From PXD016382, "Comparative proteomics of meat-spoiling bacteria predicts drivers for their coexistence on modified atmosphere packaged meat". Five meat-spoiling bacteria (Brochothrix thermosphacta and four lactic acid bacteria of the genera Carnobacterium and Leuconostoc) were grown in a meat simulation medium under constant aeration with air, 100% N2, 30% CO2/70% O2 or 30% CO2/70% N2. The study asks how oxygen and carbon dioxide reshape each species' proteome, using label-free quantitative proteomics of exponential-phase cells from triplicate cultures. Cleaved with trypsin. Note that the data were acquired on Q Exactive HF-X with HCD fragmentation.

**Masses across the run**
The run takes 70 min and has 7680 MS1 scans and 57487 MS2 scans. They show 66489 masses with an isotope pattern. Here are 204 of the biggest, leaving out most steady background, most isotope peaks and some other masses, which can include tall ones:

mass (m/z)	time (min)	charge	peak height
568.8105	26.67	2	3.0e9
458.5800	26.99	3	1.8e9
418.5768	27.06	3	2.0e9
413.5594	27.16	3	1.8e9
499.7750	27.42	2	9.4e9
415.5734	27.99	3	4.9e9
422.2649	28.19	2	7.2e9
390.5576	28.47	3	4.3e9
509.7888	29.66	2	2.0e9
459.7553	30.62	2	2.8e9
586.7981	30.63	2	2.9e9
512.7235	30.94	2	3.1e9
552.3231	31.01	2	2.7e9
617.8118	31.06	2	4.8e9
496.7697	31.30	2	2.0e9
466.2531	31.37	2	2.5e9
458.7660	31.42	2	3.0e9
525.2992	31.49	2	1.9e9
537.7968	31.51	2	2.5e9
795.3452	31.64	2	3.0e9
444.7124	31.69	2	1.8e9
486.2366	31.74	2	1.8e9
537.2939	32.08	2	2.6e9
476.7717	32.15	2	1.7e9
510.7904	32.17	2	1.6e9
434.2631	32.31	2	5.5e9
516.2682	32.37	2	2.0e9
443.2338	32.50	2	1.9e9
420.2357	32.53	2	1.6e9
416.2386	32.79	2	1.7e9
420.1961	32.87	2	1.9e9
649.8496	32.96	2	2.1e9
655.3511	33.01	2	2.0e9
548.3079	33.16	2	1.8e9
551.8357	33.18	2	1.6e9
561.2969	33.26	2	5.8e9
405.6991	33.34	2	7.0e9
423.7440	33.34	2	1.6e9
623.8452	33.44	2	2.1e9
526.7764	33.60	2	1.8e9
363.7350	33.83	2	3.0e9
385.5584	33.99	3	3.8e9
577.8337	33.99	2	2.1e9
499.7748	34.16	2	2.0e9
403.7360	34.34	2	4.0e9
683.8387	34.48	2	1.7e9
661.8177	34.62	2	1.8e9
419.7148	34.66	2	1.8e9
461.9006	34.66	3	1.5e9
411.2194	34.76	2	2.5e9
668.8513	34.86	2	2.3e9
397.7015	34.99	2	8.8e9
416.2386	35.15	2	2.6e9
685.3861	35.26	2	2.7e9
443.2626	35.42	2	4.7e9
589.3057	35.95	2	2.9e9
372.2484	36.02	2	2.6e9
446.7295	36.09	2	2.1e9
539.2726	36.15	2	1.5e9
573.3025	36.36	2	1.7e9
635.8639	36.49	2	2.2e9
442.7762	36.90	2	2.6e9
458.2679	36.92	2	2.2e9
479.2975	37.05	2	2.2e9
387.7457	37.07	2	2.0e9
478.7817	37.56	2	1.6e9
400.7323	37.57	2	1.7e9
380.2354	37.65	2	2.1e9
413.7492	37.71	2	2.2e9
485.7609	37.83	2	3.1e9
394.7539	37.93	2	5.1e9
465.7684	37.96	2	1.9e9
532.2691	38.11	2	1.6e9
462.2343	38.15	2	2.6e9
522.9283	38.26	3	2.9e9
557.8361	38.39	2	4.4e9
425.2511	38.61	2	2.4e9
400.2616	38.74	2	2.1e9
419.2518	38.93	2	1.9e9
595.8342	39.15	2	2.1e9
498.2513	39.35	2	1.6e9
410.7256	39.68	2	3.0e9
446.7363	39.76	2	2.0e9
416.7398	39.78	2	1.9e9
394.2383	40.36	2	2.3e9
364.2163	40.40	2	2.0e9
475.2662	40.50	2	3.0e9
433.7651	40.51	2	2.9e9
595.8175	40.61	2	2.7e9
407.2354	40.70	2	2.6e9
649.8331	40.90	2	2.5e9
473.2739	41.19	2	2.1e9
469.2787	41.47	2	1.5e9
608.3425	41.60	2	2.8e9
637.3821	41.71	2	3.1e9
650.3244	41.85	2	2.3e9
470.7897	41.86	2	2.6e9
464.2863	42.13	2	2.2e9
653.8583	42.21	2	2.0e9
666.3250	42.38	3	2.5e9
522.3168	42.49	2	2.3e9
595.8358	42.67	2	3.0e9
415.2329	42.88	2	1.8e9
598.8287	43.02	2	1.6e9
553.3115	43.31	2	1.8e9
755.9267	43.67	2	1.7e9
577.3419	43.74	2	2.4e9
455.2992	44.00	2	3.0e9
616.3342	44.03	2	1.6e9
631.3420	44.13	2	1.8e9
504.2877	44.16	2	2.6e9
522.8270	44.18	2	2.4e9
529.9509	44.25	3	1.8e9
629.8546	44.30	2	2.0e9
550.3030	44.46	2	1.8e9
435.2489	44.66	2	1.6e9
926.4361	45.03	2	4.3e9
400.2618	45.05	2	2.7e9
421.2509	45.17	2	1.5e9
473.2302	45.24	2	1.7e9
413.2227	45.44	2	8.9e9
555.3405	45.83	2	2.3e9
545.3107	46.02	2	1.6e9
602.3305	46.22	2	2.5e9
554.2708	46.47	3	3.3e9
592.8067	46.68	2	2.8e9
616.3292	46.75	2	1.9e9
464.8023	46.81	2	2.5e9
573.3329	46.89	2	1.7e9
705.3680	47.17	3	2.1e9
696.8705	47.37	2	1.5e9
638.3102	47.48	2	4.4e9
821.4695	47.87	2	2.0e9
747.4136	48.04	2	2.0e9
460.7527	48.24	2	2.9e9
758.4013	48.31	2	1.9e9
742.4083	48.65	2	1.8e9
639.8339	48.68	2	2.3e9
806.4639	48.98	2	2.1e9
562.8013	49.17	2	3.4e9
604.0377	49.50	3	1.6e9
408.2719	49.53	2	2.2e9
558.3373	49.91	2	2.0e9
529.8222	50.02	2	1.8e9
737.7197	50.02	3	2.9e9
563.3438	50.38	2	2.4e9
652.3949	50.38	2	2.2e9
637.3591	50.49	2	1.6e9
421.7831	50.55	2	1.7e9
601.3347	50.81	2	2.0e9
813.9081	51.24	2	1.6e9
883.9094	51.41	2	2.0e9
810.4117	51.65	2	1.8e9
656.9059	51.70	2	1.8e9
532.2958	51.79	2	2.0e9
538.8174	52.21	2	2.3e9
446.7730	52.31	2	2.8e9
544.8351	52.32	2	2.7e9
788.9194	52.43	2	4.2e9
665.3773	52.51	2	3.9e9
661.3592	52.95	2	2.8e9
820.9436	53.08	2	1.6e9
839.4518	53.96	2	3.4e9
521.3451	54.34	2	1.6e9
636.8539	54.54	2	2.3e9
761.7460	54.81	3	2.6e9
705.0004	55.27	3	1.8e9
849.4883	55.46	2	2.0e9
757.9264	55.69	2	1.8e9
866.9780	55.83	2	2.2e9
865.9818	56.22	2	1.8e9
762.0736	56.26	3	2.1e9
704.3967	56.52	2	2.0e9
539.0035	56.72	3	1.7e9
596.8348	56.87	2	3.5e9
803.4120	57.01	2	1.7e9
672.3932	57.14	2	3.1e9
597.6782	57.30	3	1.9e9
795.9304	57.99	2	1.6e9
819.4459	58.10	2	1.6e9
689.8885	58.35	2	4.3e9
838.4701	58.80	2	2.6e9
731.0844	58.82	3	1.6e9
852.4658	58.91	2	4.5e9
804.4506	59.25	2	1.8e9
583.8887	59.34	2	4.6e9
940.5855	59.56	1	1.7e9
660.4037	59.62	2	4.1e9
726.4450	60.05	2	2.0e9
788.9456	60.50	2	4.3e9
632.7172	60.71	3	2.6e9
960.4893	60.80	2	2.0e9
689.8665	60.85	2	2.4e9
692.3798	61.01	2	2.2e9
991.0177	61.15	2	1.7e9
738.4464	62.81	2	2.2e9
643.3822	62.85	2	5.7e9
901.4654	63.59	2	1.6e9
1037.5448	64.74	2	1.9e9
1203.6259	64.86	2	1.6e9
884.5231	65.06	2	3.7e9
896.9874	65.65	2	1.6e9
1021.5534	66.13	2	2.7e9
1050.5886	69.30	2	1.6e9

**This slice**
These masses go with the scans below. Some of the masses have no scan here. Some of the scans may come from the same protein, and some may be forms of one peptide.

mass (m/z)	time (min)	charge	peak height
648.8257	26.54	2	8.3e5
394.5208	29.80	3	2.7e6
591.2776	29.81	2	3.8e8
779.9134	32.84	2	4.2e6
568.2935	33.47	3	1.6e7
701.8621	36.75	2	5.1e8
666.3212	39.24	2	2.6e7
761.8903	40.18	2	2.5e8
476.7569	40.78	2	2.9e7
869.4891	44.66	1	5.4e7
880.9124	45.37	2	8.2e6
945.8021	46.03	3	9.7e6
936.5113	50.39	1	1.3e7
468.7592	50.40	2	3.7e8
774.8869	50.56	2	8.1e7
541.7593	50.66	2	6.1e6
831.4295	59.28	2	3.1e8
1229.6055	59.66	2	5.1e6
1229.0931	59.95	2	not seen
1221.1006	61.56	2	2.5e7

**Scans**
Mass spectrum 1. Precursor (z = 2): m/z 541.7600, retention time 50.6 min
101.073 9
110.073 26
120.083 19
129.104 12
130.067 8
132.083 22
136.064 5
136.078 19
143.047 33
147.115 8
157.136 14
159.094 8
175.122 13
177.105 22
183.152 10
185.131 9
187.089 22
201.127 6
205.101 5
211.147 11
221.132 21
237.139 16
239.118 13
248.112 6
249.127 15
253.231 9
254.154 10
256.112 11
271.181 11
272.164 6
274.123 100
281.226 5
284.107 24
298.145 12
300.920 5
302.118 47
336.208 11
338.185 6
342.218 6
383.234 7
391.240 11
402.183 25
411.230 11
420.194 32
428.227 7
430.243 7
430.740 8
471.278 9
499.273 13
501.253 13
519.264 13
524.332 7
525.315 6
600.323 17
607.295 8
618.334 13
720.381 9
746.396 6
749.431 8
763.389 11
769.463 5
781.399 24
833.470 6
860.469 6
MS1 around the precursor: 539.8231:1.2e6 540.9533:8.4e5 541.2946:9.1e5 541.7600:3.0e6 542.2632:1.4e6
Fragment assignments:
420.194: y3 +HTY
519.264: y4 +V
618.334: y5 +V
781.399: y6 +Y
302.118: b2 +DW
402.183: y3-18
501.253: y4-18
600.323: y5-18
763.389: y6-18
284.107: b2-18
274.123: a2
237.139: int VH
239.118: int HT
336.208: int VVH
338.185: int VHT
499.273: int YVVH
110.073: imm(H)
136.078: imm(Y)
159.094: imm(W)
Assignment: DWYVVHTY
Probability: 98%
Next best: none close
Source protein: Transcription termination/antitermination protein NusG (nusG, A0A1D2L4X2)

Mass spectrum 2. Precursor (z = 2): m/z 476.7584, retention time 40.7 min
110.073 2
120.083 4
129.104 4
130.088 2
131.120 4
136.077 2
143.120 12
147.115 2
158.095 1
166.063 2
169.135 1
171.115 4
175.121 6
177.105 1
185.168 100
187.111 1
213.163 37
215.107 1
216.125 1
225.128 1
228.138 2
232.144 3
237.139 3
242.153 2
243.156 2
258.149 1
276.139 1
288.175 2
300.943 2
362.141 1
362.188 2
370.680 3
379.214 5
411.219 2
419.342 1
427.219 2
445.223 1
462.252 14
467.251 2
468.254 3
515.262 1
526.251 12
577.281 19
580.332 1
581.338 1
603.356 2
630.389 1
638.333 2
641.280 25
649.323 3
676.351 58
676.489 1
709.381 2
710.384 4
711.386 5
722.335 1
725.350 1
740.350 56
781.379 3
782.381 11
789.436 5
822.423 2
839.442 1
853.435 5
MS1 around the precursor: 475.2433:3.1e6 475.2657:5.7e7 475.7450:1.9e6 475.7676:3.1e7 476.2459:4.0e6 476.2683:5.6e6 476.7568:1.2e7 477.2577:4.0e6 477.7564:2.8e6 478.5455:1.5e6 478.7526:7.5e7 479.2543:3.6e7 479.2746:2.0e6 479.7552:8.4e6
Fragment assignments:
175.121: y1 +R
232.144: y2 +G
379.214: y3 +F
526.251: y4 +M[+15.9949]
641.280: y5 +D
740.350: y6 +V
370.680: y6^2
853.435: y7 +I
427.219: y7^2
213.163: b2 +VI
158.095: y1-17
362.188: y3-17
462.252: y4-64
577.281: y5-64
676.351: y6-64
722.335: y6-18
789.436: y7-64
185.168: a2
187.111: int VD-28
215.107: int VD
362.141: int VDM[+15.9949]
120.083: imm(F)
Assignment: VIVDM[+15.9949]FGR
Probability: 99%
Next best: none close
Source protein: Transcription termination/antitermination protein NusG (nusG, A0A1D2L4X2)

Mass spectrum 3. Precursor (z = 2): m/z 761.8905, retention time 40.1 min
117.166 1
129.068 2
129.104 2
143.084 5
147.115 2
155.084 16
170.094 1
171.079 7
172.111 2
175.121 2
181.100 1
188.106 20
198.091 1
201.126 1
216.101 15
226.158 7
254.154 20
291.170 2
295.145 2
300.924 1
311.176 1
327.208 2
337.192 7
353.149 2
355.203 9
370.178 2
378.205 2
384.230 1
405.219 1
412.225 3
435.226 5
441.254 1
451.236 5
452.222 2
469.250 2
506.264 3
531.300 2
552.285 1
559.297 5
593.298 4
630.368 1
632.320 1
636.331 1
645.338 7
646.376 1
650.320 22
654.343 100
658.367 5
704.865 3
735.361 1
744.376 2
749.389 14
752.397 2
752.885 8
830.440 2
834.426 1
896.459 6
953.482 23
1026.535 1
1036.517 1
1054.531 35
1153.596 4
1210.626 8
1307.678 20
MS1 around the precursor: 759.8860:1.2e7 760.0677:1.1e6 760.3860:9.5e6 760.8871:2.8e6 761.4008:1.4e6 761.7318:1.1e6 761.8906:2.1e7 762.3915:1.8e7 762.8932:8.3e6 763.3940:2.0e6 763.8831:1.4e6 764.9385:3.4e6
Fragment assignments:
147.115: y1 +K
291.170: y3 +GS
378.205: y4 +S
435.226: y5 +G
506.264: y6 +A
593.298: y7 +S
650.320: y8 +G
749.389: y9 +V
896.459: y10 +F
953.482: y11 +G
1054.531: y12 +T
1153.596: y13 +V
1210.626: y14 +G
1307.678: y15 +P
654.343: y15^2
704.865: y16^2 +T
216.101: b2 +NT
370.178: b4 +PG
469.250: b5 +V
129.104: y1-18
1036.517: y12-18
645.338: y15-18^2
198.091: b2-18
295.145: b3-18
353.149: b4-17
451.236: b5-18
452.222: b5-17
552.285: b6-18
188.106: a2
441.254: a5
752.885: precursor-18^2
129.068: int AG
155.084: int PG
201.126: int VT
254.154: int PGV
355.203: int TPGV
405.219: int VTGF
412.225: int PGVTG
559.297: int PGVTGF
Assignment: NTPGVTGFVGSAGSGSK
Probability: 99%
Next best: none close
Source protein: Transcription termination/antitermination protein NusG (nusG, A0A1D2L4X2)

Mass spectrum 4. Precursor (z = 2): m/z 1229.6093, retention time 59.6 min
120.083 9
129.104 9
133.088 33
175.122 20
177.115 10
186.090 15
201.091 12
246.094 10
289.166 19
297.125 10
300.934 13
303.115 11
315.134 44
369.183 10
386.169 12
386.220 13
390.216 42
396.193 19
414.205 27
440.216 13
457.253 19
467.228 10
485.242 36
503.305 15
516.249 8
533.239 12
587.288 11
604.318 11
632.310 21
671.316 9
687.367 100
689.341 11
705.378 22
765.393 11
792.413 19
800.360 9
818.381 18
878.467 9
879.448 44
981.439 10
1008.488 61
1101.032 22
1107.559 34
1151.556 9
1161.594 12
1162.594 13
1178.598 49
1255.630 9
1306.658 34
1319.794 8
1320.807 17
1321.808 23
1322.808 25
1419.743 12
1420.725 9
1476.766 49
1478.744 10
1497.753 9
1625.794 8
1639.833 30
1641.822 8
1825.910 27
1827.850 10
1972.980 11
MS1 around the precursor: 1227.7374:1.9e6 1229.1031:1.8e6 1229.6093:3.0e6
Fragment assignments:
765.393: y7
878.467: y8 +L
1255.630: y11 +DYV
1497.753: y13 +EL
246.094: b2 +NM
303.115: b3 +G
129.104: y1-18
Assignment: NMGVEDNTVELDYVLGDTVM[+15.9949]VK as its M+1 isotope
Probability: 55%
Next best: something else (prob. 45%)
Source protein: Transcription termination/antitermination protein NusG (nusG, A0A1D2L4X2), if the peptide is right

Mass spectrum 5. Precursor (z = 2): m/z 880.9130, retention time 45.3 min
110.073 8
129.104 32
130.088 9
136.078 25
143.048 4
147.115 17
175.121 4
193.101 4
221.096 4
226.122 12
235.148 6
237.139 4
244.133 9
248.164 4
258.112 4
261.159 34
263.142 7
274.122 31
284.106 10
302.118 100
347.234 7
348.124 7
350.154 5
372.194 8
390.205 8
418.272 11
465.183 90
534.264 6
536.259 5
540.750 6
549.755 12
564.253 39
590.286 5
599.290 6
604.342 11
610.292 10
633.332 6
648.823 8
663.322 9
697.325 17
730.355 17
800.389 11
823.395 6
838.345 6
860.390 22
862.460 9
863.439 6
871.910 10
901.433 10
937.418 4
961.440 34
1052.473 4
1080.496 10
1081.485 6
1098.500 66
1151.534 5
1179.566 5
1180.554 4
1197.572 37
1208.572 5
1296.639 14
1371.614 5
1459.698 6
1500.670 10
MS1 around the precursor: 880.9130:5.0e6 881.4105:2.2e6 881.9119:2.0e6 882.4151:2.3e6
Compared with scan 1, this peptide measures about 678.31 Da heavier. The peaks in common include that scan's b2. Shifted by that mass: scan 1's y3 to 1098.500 (y9 here), y4 to 1197.572 (y10 here), y5 to 1296.639 (y11 here), y6 to 1459.698 (y12 here).
Fragment assignments:
147.115: y1 +K
261.159: y2 +N
390.205: y3 +E
610.292: y5 +GY
697.325: y6 +S
860.390: y7 +Y
961.440: y8 +T
1098.500: y9 +H
549.755: y9^2
1197.572: y10 +V
599.290: y10^2
1296.639: y11 +V
648.823: y11^2
1459.698: y12 +Y
730.355: y12^2
823.395: y13^2 +W
302.118: b2 +DW
465.183: b3 +Y
564.253: b4 +V
663.322: b5 +V
800.389: b6 +H
901.433: b7 +T
1151.534: b9 +YS
1371.614: b11 +GY
1500.670: b12 +E
129.104: y1-18
130.088: y1-17
244.133: y2-17
372.194: y3-18
1080.496: y9-18
540.750: y9-18^2
1179.566: y10-18
1180.554: y10-17
590.286: y10-18^2
284.106: b2-18
274.122: a2
536.259: a4
871.910: precursor-18^2
193.101: int GY-28
221.096: int GY
235.148: int YV-28
237.139: int VH
263.142: int YV
350.154: int WY
110.073: imm(H)
136.078: imm(Y)
Assignment: DWYVVHTYSGYENK
Probability: 99%
Next best: none close
Source protein: Transcription termination/antitermination protein NusG (nusG, A0A1D2L4X2)

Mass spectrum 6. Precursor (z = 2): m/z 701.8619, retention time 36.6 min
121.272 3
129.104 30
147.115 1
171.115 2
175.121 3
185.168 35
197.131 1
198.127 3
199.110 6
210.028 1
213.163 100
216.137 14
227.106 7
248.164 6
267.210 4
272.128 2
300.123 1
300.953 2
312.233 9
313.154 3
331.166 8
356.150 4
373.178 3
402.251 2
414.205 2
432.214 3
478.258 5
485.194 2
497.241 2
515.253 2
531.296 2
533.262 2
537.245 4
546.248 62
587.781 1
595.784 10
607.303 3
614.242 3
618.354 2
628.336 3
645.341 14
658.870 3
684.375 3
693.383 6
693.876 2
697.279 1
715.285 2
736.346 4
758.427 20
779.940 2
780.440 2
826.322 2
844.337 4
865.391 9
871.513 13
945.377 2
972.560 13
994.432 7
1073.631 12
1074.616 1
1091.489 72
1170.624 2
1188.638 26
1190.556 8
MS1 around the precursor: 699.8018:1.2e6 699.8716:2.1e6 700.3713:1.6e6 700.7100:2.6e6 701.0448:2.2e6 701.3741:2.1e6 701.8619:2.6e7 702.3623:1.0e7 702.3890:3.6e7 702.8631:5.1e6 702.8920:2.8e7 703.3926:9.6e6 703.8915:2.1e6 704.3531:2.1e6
Fragment assignments:
147.115: y1 +K
248.164: y2 +T
478.258: y4 +TE
607.303: y5 +E
736.346: y6 +E
865.391: y7 +E
994.432: y8 +E
1091.489: y9 +P
546.248: y9^2
1190.556: y10 +V
595.784: y10^2
213.163: b2 +VL
312.233: b3 +V
129.104: y1-18
537.245: y9-18^2
185.168: a2
197.131: int VP
199.110: int PE-28
227.106: int PE
356.150: int PEE
485.194: int PEEE
614.242: int PEEEE
715.285: int PEEEET
Assignment: VLVPEEEETETK
Probability: 99%
Next best: none close
Source protein: Transcription termination/antitermination protein NusG (nusG, A0A1D2L4X2)

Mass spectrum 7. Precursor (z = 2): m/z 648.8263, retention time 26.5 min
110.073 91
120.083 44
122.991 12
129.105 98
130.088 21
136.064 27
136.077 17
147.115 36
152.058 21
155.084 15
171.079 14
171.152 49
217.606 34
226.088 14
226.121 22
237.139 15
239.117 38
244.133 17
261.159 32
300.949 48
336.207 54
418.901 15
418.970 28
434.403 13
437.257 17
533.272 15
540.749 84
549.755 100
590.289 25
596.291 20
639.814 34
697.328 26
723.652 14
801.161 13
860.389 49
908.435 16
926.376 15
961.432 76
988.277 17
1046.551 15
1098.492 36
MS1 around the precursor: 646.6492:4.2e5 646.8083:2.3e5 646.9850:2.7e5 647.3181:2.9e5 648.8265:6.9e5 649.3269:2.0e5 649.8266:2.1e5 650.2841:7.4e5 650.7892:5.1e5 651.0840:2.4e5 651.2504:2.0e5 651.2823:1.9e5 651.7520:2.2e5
Compared with scan 5, the neutral mass is about 464.17 Da lighter. Shared peaks include scan 5's y1, y2, y6, y7, y8, y9 and y9^2. Shifted by that mass: scan 5's b6 to 336.207 (b3 here), b7 to 437.257 (b4 here).
Fragment assignments:
147.115: y1 +K
261.159: y2 +N
697.328: y6
860.389: y7 +Y
961.432: y8 +T
1098.492: y9 +H
549.755: y9^2
336.207: b3 +VVH
437.257: b4 +T
129.105: y1-18
130.088: y1-17
244.133: y2-17
540.749: y9-18^2
590.289: y10-18^2
171.152: a2
639.814: precursor-18^2
237.139: int VH
239.117: int HT
110.073: imm(H)
136.077: imm(Y)
Assignment: VVHTYSGYENK
Probability: 99%
Next best: none close
Source protein: Transcription termination/antitermination protein NusG (nusG, A0A1D2L4X2)

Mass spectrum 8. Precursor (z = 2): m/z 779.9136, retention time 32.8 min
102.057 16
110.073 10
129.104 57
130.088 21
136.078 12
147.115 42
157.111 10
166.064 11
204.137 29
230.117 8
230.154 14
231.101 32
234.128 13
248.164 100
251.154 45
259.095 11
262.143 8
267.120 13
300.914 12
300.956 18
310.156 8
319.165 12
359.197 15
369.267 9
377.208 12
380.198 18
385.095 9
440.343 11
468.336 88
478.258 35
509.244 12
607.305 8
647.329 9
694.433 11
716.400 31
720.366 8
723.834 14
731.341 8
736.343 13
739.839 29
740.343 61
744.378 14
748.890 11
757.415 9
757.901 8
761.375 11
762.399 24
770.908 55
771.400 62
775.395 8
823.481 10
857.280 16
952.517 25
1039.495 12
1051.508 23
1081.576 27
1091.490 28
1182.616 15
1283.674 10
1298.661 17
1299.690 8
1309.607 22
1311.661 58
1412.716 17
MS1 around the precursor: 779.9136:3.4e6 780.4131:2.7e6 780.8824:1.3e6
Compared with scan 6, the neutral mass is about 156.10 Da heavier. The peaks in common include that scan's y1, y2, y4, y5, y6 and y9. Moved by the same mass: that scan's b2 to 369.267 (b3 here), b3 to 468.336 (b4 here).
Fragment assignments:
147.115: y1 +K
248.164: y2 +T
377.208: y3 +E
478.258: y4 +T
607.305: y5 +E
736.343: y6 +E
1091.490: y9 +PEE
369.267: b3 +RVL
468.336: b4 +V
694.433: b6 +PE
823.481: b7 +E
952.517: b8 +E
1081.576: b9 +E
1182.616: b10 +T
1311.661: b11 +E
1412.716: b12 +T
129.104: y1-18
130.088: y1-17
230.154: y2-18
359.197: y3-18
647.329: b11-18^2
440.343: a4
1283.674: a11
770.908: precursor-18^2
771.400: precursor-17^2
231.101: int ET
259.095: int EE
102.057: imm(E)
Assignment: RVLVPEEEETETK
Probability: 99%
Next best: none close
Source protein: Transcription termination/antitermination protein NusG (nusG, A0A1D2L4X2)

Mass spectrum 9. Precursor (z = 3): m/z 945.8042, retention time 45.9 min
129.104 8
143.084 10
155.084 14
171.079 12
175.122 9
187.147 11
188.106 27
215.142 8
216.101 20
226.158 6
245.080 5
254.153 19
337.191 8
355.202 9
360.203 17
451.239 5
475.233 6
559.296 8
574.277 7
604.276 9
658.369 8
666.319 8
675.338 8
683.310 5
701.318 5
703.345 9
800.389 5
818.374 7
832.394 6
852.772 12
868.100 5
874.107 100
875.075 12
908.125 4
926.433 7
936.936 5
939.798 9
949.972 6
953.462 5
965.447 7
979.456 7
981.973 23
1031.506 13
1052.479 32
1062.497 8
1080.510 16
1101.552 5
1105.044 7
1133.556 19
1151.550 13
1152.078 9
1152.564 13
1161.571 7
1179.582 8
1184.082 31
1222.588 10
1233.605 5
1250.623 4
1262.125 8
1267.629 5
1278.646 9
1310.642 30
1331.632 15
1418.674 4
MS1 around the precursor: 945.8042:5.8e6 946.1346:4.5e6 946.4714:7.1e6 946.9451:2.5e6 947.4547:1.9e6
Fragment assignments:
175.122: y1 +R
675.338: y5
574.277: y9^2
1331.632: y11 +PS
666.319: y11^2
953.462: y18^2
981.973: y19^2 +G
1031.506: y20^2 +V
1105.044: y21^2 +F
1133.556: y22^2 +G
1184.082: y23^2 +T
1233.605: y24^2 +V
1262.125: y25^2 +G
1310.642: y26^2 +P
874.107: y26^3
216.101: b2 +NT
1267.629: y11-64
949.972: y19-64^2
1101.552: y22-64^2
1152.078: y23-64^2
1278.646: y26-64^2
451.239: b5-18
188.106: a2
939.798: precursor-18^3
254.153: int PGV
355.202: int TPGV
559.296: int PGVTGF
Assignment: NTPGVTGFVGSAGSGSKPSPM[+15.9949]LDEEIER
Probability: 90%
Next best: none close
Source protein: Transcription termination/antitermination protein NusG (nusG, A0A1D2L4X2)

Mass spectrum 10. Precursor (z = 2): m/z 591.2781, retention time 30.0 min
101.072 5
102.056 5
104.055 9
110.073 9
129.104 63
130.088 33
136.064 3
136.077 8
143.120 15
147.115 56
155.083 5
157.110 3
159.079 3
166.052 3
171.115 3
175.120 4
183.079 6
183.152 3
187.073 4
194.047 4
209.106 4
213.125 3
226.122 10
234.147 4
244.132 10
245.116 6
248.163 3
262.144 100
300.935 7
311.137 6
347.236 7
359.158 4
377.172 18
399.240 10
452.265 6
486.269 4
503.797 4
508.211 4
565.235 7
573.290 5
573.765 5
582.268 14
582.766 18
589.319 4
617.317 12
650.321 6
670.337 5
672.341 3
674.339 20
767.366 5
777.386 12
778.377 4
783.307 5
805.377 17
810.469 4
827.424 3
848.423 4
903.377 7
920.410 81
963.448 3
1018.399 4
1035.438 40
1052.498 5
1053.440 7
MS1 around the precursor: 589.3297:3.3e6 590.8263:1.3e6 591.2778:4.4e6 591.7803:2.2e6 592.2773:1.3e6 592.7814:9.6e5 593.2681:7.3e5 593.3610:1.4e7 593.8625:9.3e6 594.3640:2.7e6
Fragment assignments:
147.115: y1 +K
262.144: y2 +D
377.172: y3 +D
508.211: y4 +M
565.235: y5 +G
783.307: y7 +SM
399.240: b3 +RIE
486.269: b4 +S
617.317: b5 +M
674.339: b6 +G
805.377: b7 +M
920.410: b8 +D
1035.438: b9 +D
129.104: y1-18
130.088: y1-17
244.132: y2-18
245.116: y2-17
359.158: y3-18
903.377: b8-17
1018.399: b9-17
589.319: a5
777.386: a7
582.268: precursor-18^2
582.766: precursor-17^2
102.056: imm(E)
104.055: imm(M)
Assignment: RIESMGMDDK
Probability: 99%
Next best: none close
Source protein: Transcription termination/antitermination protein NusG (nusG, A0A1D2L4X2)

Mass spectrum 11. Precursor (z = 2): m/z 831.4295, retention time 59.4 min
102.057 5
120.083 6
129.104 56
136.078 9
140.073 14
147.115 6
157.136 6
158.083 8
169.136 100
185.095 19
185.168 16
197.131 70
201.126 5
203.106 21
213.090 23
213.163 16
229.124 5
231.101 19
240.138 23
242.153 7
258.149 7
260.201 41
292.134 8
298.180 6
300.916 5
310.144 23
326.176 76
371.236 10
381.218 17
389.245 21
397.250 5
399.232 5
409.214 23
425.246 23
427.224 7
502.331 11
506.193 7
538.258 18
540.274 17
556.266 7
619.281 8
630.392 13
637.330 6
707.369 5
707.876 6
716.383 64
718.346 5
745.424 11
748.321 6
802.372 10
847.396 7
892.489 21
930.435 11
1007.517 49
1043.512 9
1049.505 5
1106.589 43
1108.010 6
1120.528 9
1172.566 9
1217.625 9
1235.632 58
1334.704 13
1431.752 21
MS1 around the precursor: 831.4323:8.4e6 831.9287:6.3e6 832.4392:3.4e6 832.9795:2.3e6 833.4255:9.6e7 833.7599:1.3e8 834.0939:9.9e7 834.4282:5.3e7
Fragment assignments:
260.201: y2 +KL
389.245: y3 +E
502.331: y4 +I
630.392: y5 +Q
745.424: y6 +D
892.489: y7 +F
1007.517: y8 +D
1106.589: y9 +V
1235.632: y10 +E
1334.704: y11 +V
1431.752: y12 +P
716.383: y12^2
231.101: b2 +ET
427.224: b4 +PV
556.266: b5 +E
371.236: y3-18
1217.625: y10-18
213.090: b2-18
310.144: b3-18
409.214: b4-18
538.258: b5-18
637.330: b6-18
102.057: a1
203.106: a2
399.232: a4
169.136: int PV-28
197.131: int PV
201.126: int VE-28
229.124: int VE
240.138: int EK-18
242.153: int QI
258.149: int EK
298.180: int TPV
326.176: int PVE
425.246: int PVEV
506.193: int DFDQ
540.274: int PVEVD
120.083: imm(F)
Assignment: ETPVEVDFDQIEKL
Probability: 99%
Next best: none close
Source protein: Transcription termination/antitermination protein NusG (nusG, A0A1D2L4X2)

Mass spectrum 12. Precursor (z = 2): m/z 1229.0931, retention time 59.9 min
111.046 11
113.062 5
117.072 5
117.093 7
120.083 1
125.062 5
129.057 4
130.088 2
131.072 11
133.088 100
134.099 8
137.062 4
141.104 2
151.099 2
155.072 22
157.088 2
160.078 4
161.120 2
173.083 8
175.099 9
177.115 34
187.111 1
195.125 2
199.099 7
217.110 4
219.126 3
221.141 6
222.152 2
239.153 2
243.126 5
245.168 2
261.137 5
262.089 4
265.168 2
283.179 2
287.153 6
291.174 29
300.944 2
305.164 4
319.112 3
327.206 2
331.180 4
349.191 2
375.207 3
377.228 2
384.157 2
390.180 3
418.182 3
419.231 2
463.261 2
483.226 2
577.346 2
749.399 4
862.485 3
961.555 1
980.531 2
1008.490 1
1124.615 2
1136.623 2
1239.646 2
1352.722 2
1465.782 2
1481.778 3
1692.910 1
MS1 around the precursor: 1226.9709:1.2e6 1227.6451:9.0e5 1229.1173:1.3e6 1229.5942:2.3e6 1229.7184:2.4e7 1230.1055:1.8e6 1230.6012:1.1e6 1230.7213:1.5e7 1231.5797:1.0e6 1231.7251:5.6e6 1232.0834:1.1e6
Fragment assignments:
377.228: y3 +MVK
577.346: y5 +TV
749.399: y7 +GD
862.485: y8 +L
961.555: y9 +V
1124.615: y10 +Y
1239.646: y11 +D
1352.722: y12 +L
1481.778: y13 +E
262.089: b2 +NM[+15.9949]
319.112: b3 +G
418.182: b4 +V
130.088: y1-17
483.226: b5-64
Assignment: NM[+15.9949]GVEDNTVELDYVLGDTVMVK
Probability: 90%
Next best: none close
Source protein: Transcription termination/antitermination protein NusG (nusG, A0A1D2L4X2)

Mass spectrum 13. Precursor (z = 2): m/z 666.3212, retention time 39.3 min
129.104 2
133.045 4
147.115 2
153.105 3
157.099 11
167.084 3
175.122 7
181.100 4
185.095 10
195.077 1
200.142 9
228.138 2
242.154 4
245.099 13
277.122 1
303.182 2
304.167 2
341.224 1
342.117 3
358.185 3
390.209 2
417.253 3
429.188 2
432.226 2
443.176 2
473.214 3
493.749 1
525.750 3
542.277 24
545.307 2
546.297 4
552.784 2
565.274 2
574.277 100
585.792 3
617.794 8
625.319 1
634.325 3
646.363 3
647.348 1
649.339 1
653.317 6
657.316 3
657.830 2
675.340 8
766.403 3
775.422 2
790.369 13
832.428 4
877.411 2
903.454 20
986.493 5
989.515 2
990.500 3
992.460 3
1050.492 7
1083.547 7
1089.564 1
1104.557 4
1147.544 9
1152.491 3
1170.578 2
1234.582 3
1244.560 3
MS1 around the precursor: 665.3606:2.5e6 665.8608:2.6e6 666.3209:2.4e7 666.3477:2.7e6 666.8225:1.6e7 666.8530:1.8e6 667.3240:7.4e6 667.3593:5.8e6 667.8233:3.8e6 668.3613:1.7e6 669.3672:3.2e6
Compared with scan 9, this peptide measures about 1503.76 Da lighter. Recurring here: that scan's y1, y5 and y9^2.
Fragment assignments:
175.122: y1 +R
304.167: y2 +E
417.253: y3 +I
546.297: y4 +E
675.340: y5 +E
790.369: y6 +D
903.454: y7 +L
1050.492: y8 +M[+15.9949]
525.750: y8^2
1147.544: y9 +P
574.277: y9^2
1234.582: y10 +S
617.794: y10^2
185.095: b2 +PS
429.188: b4 +PM[+15.9949]
542.277: b5 +L
986.493: y8-64
493.749: y8-64^2
1083.547: y9-64
565.274: y9-18^2
1170.578: y10-64
585.792: y10-64^2
167.084: b2-18
157.099: a2
634.325: precursor-64^2
657.316: precursor-18^2
245.099: int PM[+15.9949]
358.185: int PM[+15.9949]L
473.214: int PM[+15.9949]LD
Assignment: PSPM[+15.9949]LDEEIER
Probability: 99%
Next best: none close
Source protein: Transcription termination/antitermination protein NusG (nusG, A0A1D2L4X2)

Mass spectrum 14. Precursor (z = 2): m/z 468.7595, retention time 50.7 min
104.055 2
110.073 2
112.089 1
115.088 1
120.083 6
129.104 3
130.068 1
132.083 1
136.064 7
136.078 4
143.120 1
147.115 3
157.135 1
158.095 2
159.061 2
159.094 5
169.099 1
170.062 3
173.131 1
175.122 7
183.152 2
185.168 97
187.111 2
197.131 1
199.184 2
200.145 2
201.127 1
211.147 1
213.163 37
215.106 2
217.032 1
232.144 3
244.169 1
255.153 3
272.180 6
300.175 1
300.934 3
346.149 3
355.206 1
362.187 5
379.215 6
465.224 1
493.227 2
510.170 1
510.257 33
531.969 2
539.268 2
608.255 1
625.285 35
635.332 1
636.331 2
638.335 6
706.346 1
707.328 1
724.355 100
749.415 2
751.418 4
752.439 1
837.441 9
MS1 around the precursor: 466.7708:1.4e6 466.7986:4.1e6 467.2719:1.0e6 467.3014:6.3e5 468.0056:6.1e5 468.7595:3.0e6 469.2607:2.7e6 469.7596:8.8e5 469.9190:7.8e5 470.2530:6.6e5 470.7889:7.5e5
Relative to scan 2, the neutral mass is about 16.00 Da lighter. Recurring here: that scan's b2, y1, y2 and y3. Moved by the same mass: scan 2's y4 to 510.257, y5 to 625.285, y6 to 724.355, y7 to 837.441.
Fragment assignments:
175.122: y1 +R
232.144: y2 +G
379.215: y3 +F
510.257: y4 +M
625.285: y5 +D
724.355: y6 +V
837.441: y7 +I
213.163: b2 +VI
158.095: y1-17
362.187: y3-17
493.227: y4-17
608.255: y5-17
706.346: y6-18
707.328: y6-17
185.168: a2
187.111: int VD-28
215.106: int VD
346.149: int VDM
104.055: imm(M)
112.089: imm(R-17)
120.083: imm(F)
Assignment: VIVDMFGR
Probability: 99%
Next best: none close
Source protein: Transcription termination/antitermination protein NusG (nusG, A0A1D2L4X2)

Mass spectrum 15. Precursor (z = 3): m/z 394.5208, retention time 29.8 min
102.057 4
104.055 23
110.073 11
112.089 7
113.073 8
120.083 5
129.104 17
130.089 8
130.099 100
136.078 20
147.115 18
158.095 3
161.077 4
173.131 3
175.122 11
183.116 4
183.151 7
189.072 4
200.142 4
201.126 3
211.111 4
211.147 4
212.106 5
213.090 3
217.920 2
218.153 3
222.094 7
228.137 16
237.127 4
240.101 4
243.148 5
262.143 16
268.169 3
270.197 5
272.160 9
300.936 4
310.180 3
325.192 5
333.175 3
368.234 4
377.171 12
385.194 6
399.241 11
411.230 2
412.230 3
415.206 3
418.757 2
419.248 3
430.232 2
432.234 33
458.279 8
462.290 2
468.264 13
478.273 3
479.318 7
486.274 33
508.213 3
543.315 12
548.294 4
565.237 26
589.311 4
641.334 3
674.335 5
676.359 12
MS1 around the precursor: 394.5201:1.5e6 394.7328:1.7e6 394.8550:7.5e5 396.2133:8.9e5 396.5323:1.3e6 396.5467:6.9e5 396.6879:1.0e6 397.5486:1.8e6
The same neutral mass as scan 10, at another charge and at about the same time. Shared peaks include scan 10's b3, b4, b6, y1, y2, y3, y4 and y5.
Fragment assignments:
147.115: y1 +K
262.143: y2 +D
377.171: y3 +D
508.213: y4 +M
565.237: y5 +G
270.197: b2 +RI
399.241: b3 +E
486.274: b4 +S
674.335: b6 +MG
129.104: y1-18
130.089: y1-17
468.264: b4-18
458.279: a4
102.057: imm(E)
104.055: imm(M)
112.089: imm(R-17)
Assignment: RIESMGMDDK
Probability: 99%
Next best: none close
Source protein: Transcription termination/antitermination protein NusG (nusG, A0A1D2L4X2)

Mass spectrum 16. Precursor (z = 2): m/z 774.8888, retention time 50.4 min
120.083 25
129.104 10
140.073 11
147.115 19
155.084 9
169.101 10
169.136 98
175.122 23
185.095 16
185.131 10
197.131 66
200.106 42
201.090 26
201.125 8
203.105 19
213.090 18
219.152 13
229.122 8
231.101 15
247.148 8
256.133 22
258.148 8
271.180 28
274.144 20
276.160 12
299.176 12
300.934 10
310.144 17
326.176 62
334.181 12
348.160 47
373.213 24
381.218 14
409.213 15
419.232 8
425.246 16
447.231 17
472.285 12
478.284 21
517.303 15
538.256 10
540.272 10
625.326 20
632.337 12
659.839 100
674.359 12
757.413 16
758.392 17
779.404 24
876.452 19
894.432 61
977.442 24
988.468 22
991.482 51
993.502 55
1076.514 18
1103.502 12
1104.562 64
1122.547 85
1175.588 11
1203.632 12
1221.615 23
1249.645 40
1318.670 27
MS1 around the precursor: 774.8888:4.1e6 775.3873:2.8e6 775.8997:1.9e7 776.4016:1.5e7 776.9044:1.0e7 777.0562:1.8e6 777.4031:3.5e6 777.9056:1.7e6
Against scan 11, this peptide measures about 113.08 Da lighter. The peaks in common include that scan's b2. Shifted by that mass: scan 11's y2 to 147.115 (y1 here), y3 to 276.160 (y2 here), y5 to 517.303 (y4 here), y6 to 632.337 (y5 here), y7 to 779.404 (y6 here).
Fragment assignments:
147.115: y1 +K
276.160: y2 +E
517.303: y4 +QI
632.337: y5 +D
779.404: y6 +F
894.432: y7 +D
993.502: y8 +V
1122.547: y9 +E
1221.615: y10 +V
1318.670: y11 +P
659.839: y11^2
231.101: b2 +ET
129.104: y1-18
258.148: y2-18
213.090: b2-18
310.144: b3-18
409.213: b4-18
538.256: b5-18
203.105: a2
326.176: int PVE
425.246: int PVEV
540.272: int PVEVD
120.083: imm(F)
Assignment: ETPVEVDFDQIEK
Probability: 99%
Next best: none close
Source protein: Transcription termination/antitermination protein NusG (nusG, A0A1D2L4X2)

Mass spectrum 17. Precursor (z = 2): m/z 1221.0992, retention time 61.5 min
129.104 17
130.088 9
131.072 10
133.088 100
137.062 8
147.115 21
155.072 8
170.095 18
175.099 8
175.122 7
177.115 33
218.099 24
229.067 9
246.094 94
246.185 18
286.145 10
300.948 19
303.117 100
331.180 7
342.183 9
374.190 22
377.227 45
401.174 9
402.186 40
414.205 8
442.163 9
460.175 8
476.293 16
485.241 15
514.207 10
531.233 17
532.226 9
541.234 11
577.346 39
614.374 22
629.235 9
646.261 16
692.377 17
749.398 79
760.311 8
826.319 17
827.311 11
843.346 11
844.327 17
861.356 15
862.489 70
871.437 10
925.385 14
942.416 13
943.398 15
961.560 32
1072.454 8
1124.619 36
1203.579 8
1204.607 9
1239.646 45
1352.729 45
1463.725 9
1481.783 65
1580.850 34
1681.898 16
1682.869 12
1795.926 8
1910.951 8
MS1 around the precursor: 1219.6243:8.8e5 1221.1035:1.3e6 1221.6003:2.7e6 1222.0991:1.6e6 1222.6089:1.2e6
Against scan 12, this peptide measures about 15.99 Da lighter. Recurring here: that scan's y5, y7, y8, y9, y10, y11, y12 and y13. Moved by the same mass: scan 12's b2 to 246.094, b3 to 303.117, b4 to 402.186.
Fragment assignments:
147.115: y1 +K
246.185: y2 +V
377.227: y3 +M
476.293: y4 +V
577.346: y5 +T
692.377: y6 +D
749.398: y7 +G
862.489: y8 +L
961.560: y9 +V
1124.619: y10 +Y
1239.646: y11 +D
1352.729: y12 +L
1481.783: y13 +E
1580.850: y14 +V
1681.898: y15 +T
1795.926: y16 +N
246.094: b2 +NM
303.117: b3 +G
402.186: b4 +V
531.233: b5 +E
646.261: b6 +D
760.311: b7 +N
861.356: b8 +T
129.104: y1-18
130.088: y1-17
229.067: b2-17
514.207: b5-17
629.235: b6-17
843.346: b8-18
844.327: b8-17
942.416: b9-18
943.398: b9-17
218.099: a2
374.190: a4
286.145: int GVE
401.174: int GVED
460.175: int EDNT
Assignment: NMGVEDNTVELDYVLGDTVMVK
Probability: 99%
Next best: none close
Source protein: Transcription termination/antitermination protein NusG (nusG, A0A1D2L4X2)

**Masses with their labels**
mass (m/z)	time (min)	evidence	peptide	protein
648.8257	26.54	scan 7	VVHTYSGYENK	nusG
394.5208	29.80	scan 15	RIESMGMDDK	nusG
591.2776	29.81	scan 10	RIESMGMDDK	nusG
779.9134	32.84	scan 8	RVLVPEEEETETK	nusG
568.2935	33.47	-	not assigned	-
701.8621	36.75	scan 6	VLVPEEEETETK	nusG
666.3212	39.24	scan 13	PSPM[+15.9949]LDEEIER	nusG
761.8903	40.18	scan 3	NTPGVTGFVGSAGSGSK	nusG
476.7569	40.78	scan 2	VIVDM[+15.9949]FGR	nusG
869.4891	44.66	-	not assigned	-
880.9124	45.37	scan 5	DWYVVHTYSGYENK	nusG
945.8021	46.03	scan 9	NTPGVTGFVGSAGSGSKPSPM[+15.9949]LDEEIER	nusG
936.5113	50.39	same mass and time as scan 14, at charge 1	VIVDMFGR	nusG
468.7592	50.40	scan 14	VIVDMFGR	nusG
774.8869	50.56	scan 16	ETPVEVDFDQIEK	nusG
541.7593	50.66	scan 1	DWYVVHTY	nusG
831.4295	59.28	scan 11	ETPVEVDFDQIEKL	nusG
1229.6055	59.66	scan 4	NMGVEDNTVELDYVLGDTVM[+15.9949]VK as its M+1 isotope (uncertain)	nusG, if the peptide is right
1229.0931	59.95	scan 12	NM[+15.9949]GVEDNTVELDYVLGDTVMVK	nusG
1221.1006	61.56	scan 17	NMGVEDNTVELDYVLGDTVMVK	nusG

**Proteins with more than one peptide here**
- Scans 1, 2, 3, 5, 6, 7, 8, 9, 10, 11, 12, 13, 14, 15, 16 and 17: 13 peptides of Transcription termination/antitermination protein NusG (nusG, A0A1D2L4X2). These scans cover residues 4-17, 25-34, 37-49, 81-108, 112-133 and 156-177 of its 177 residues. Scan 4 may belong here too.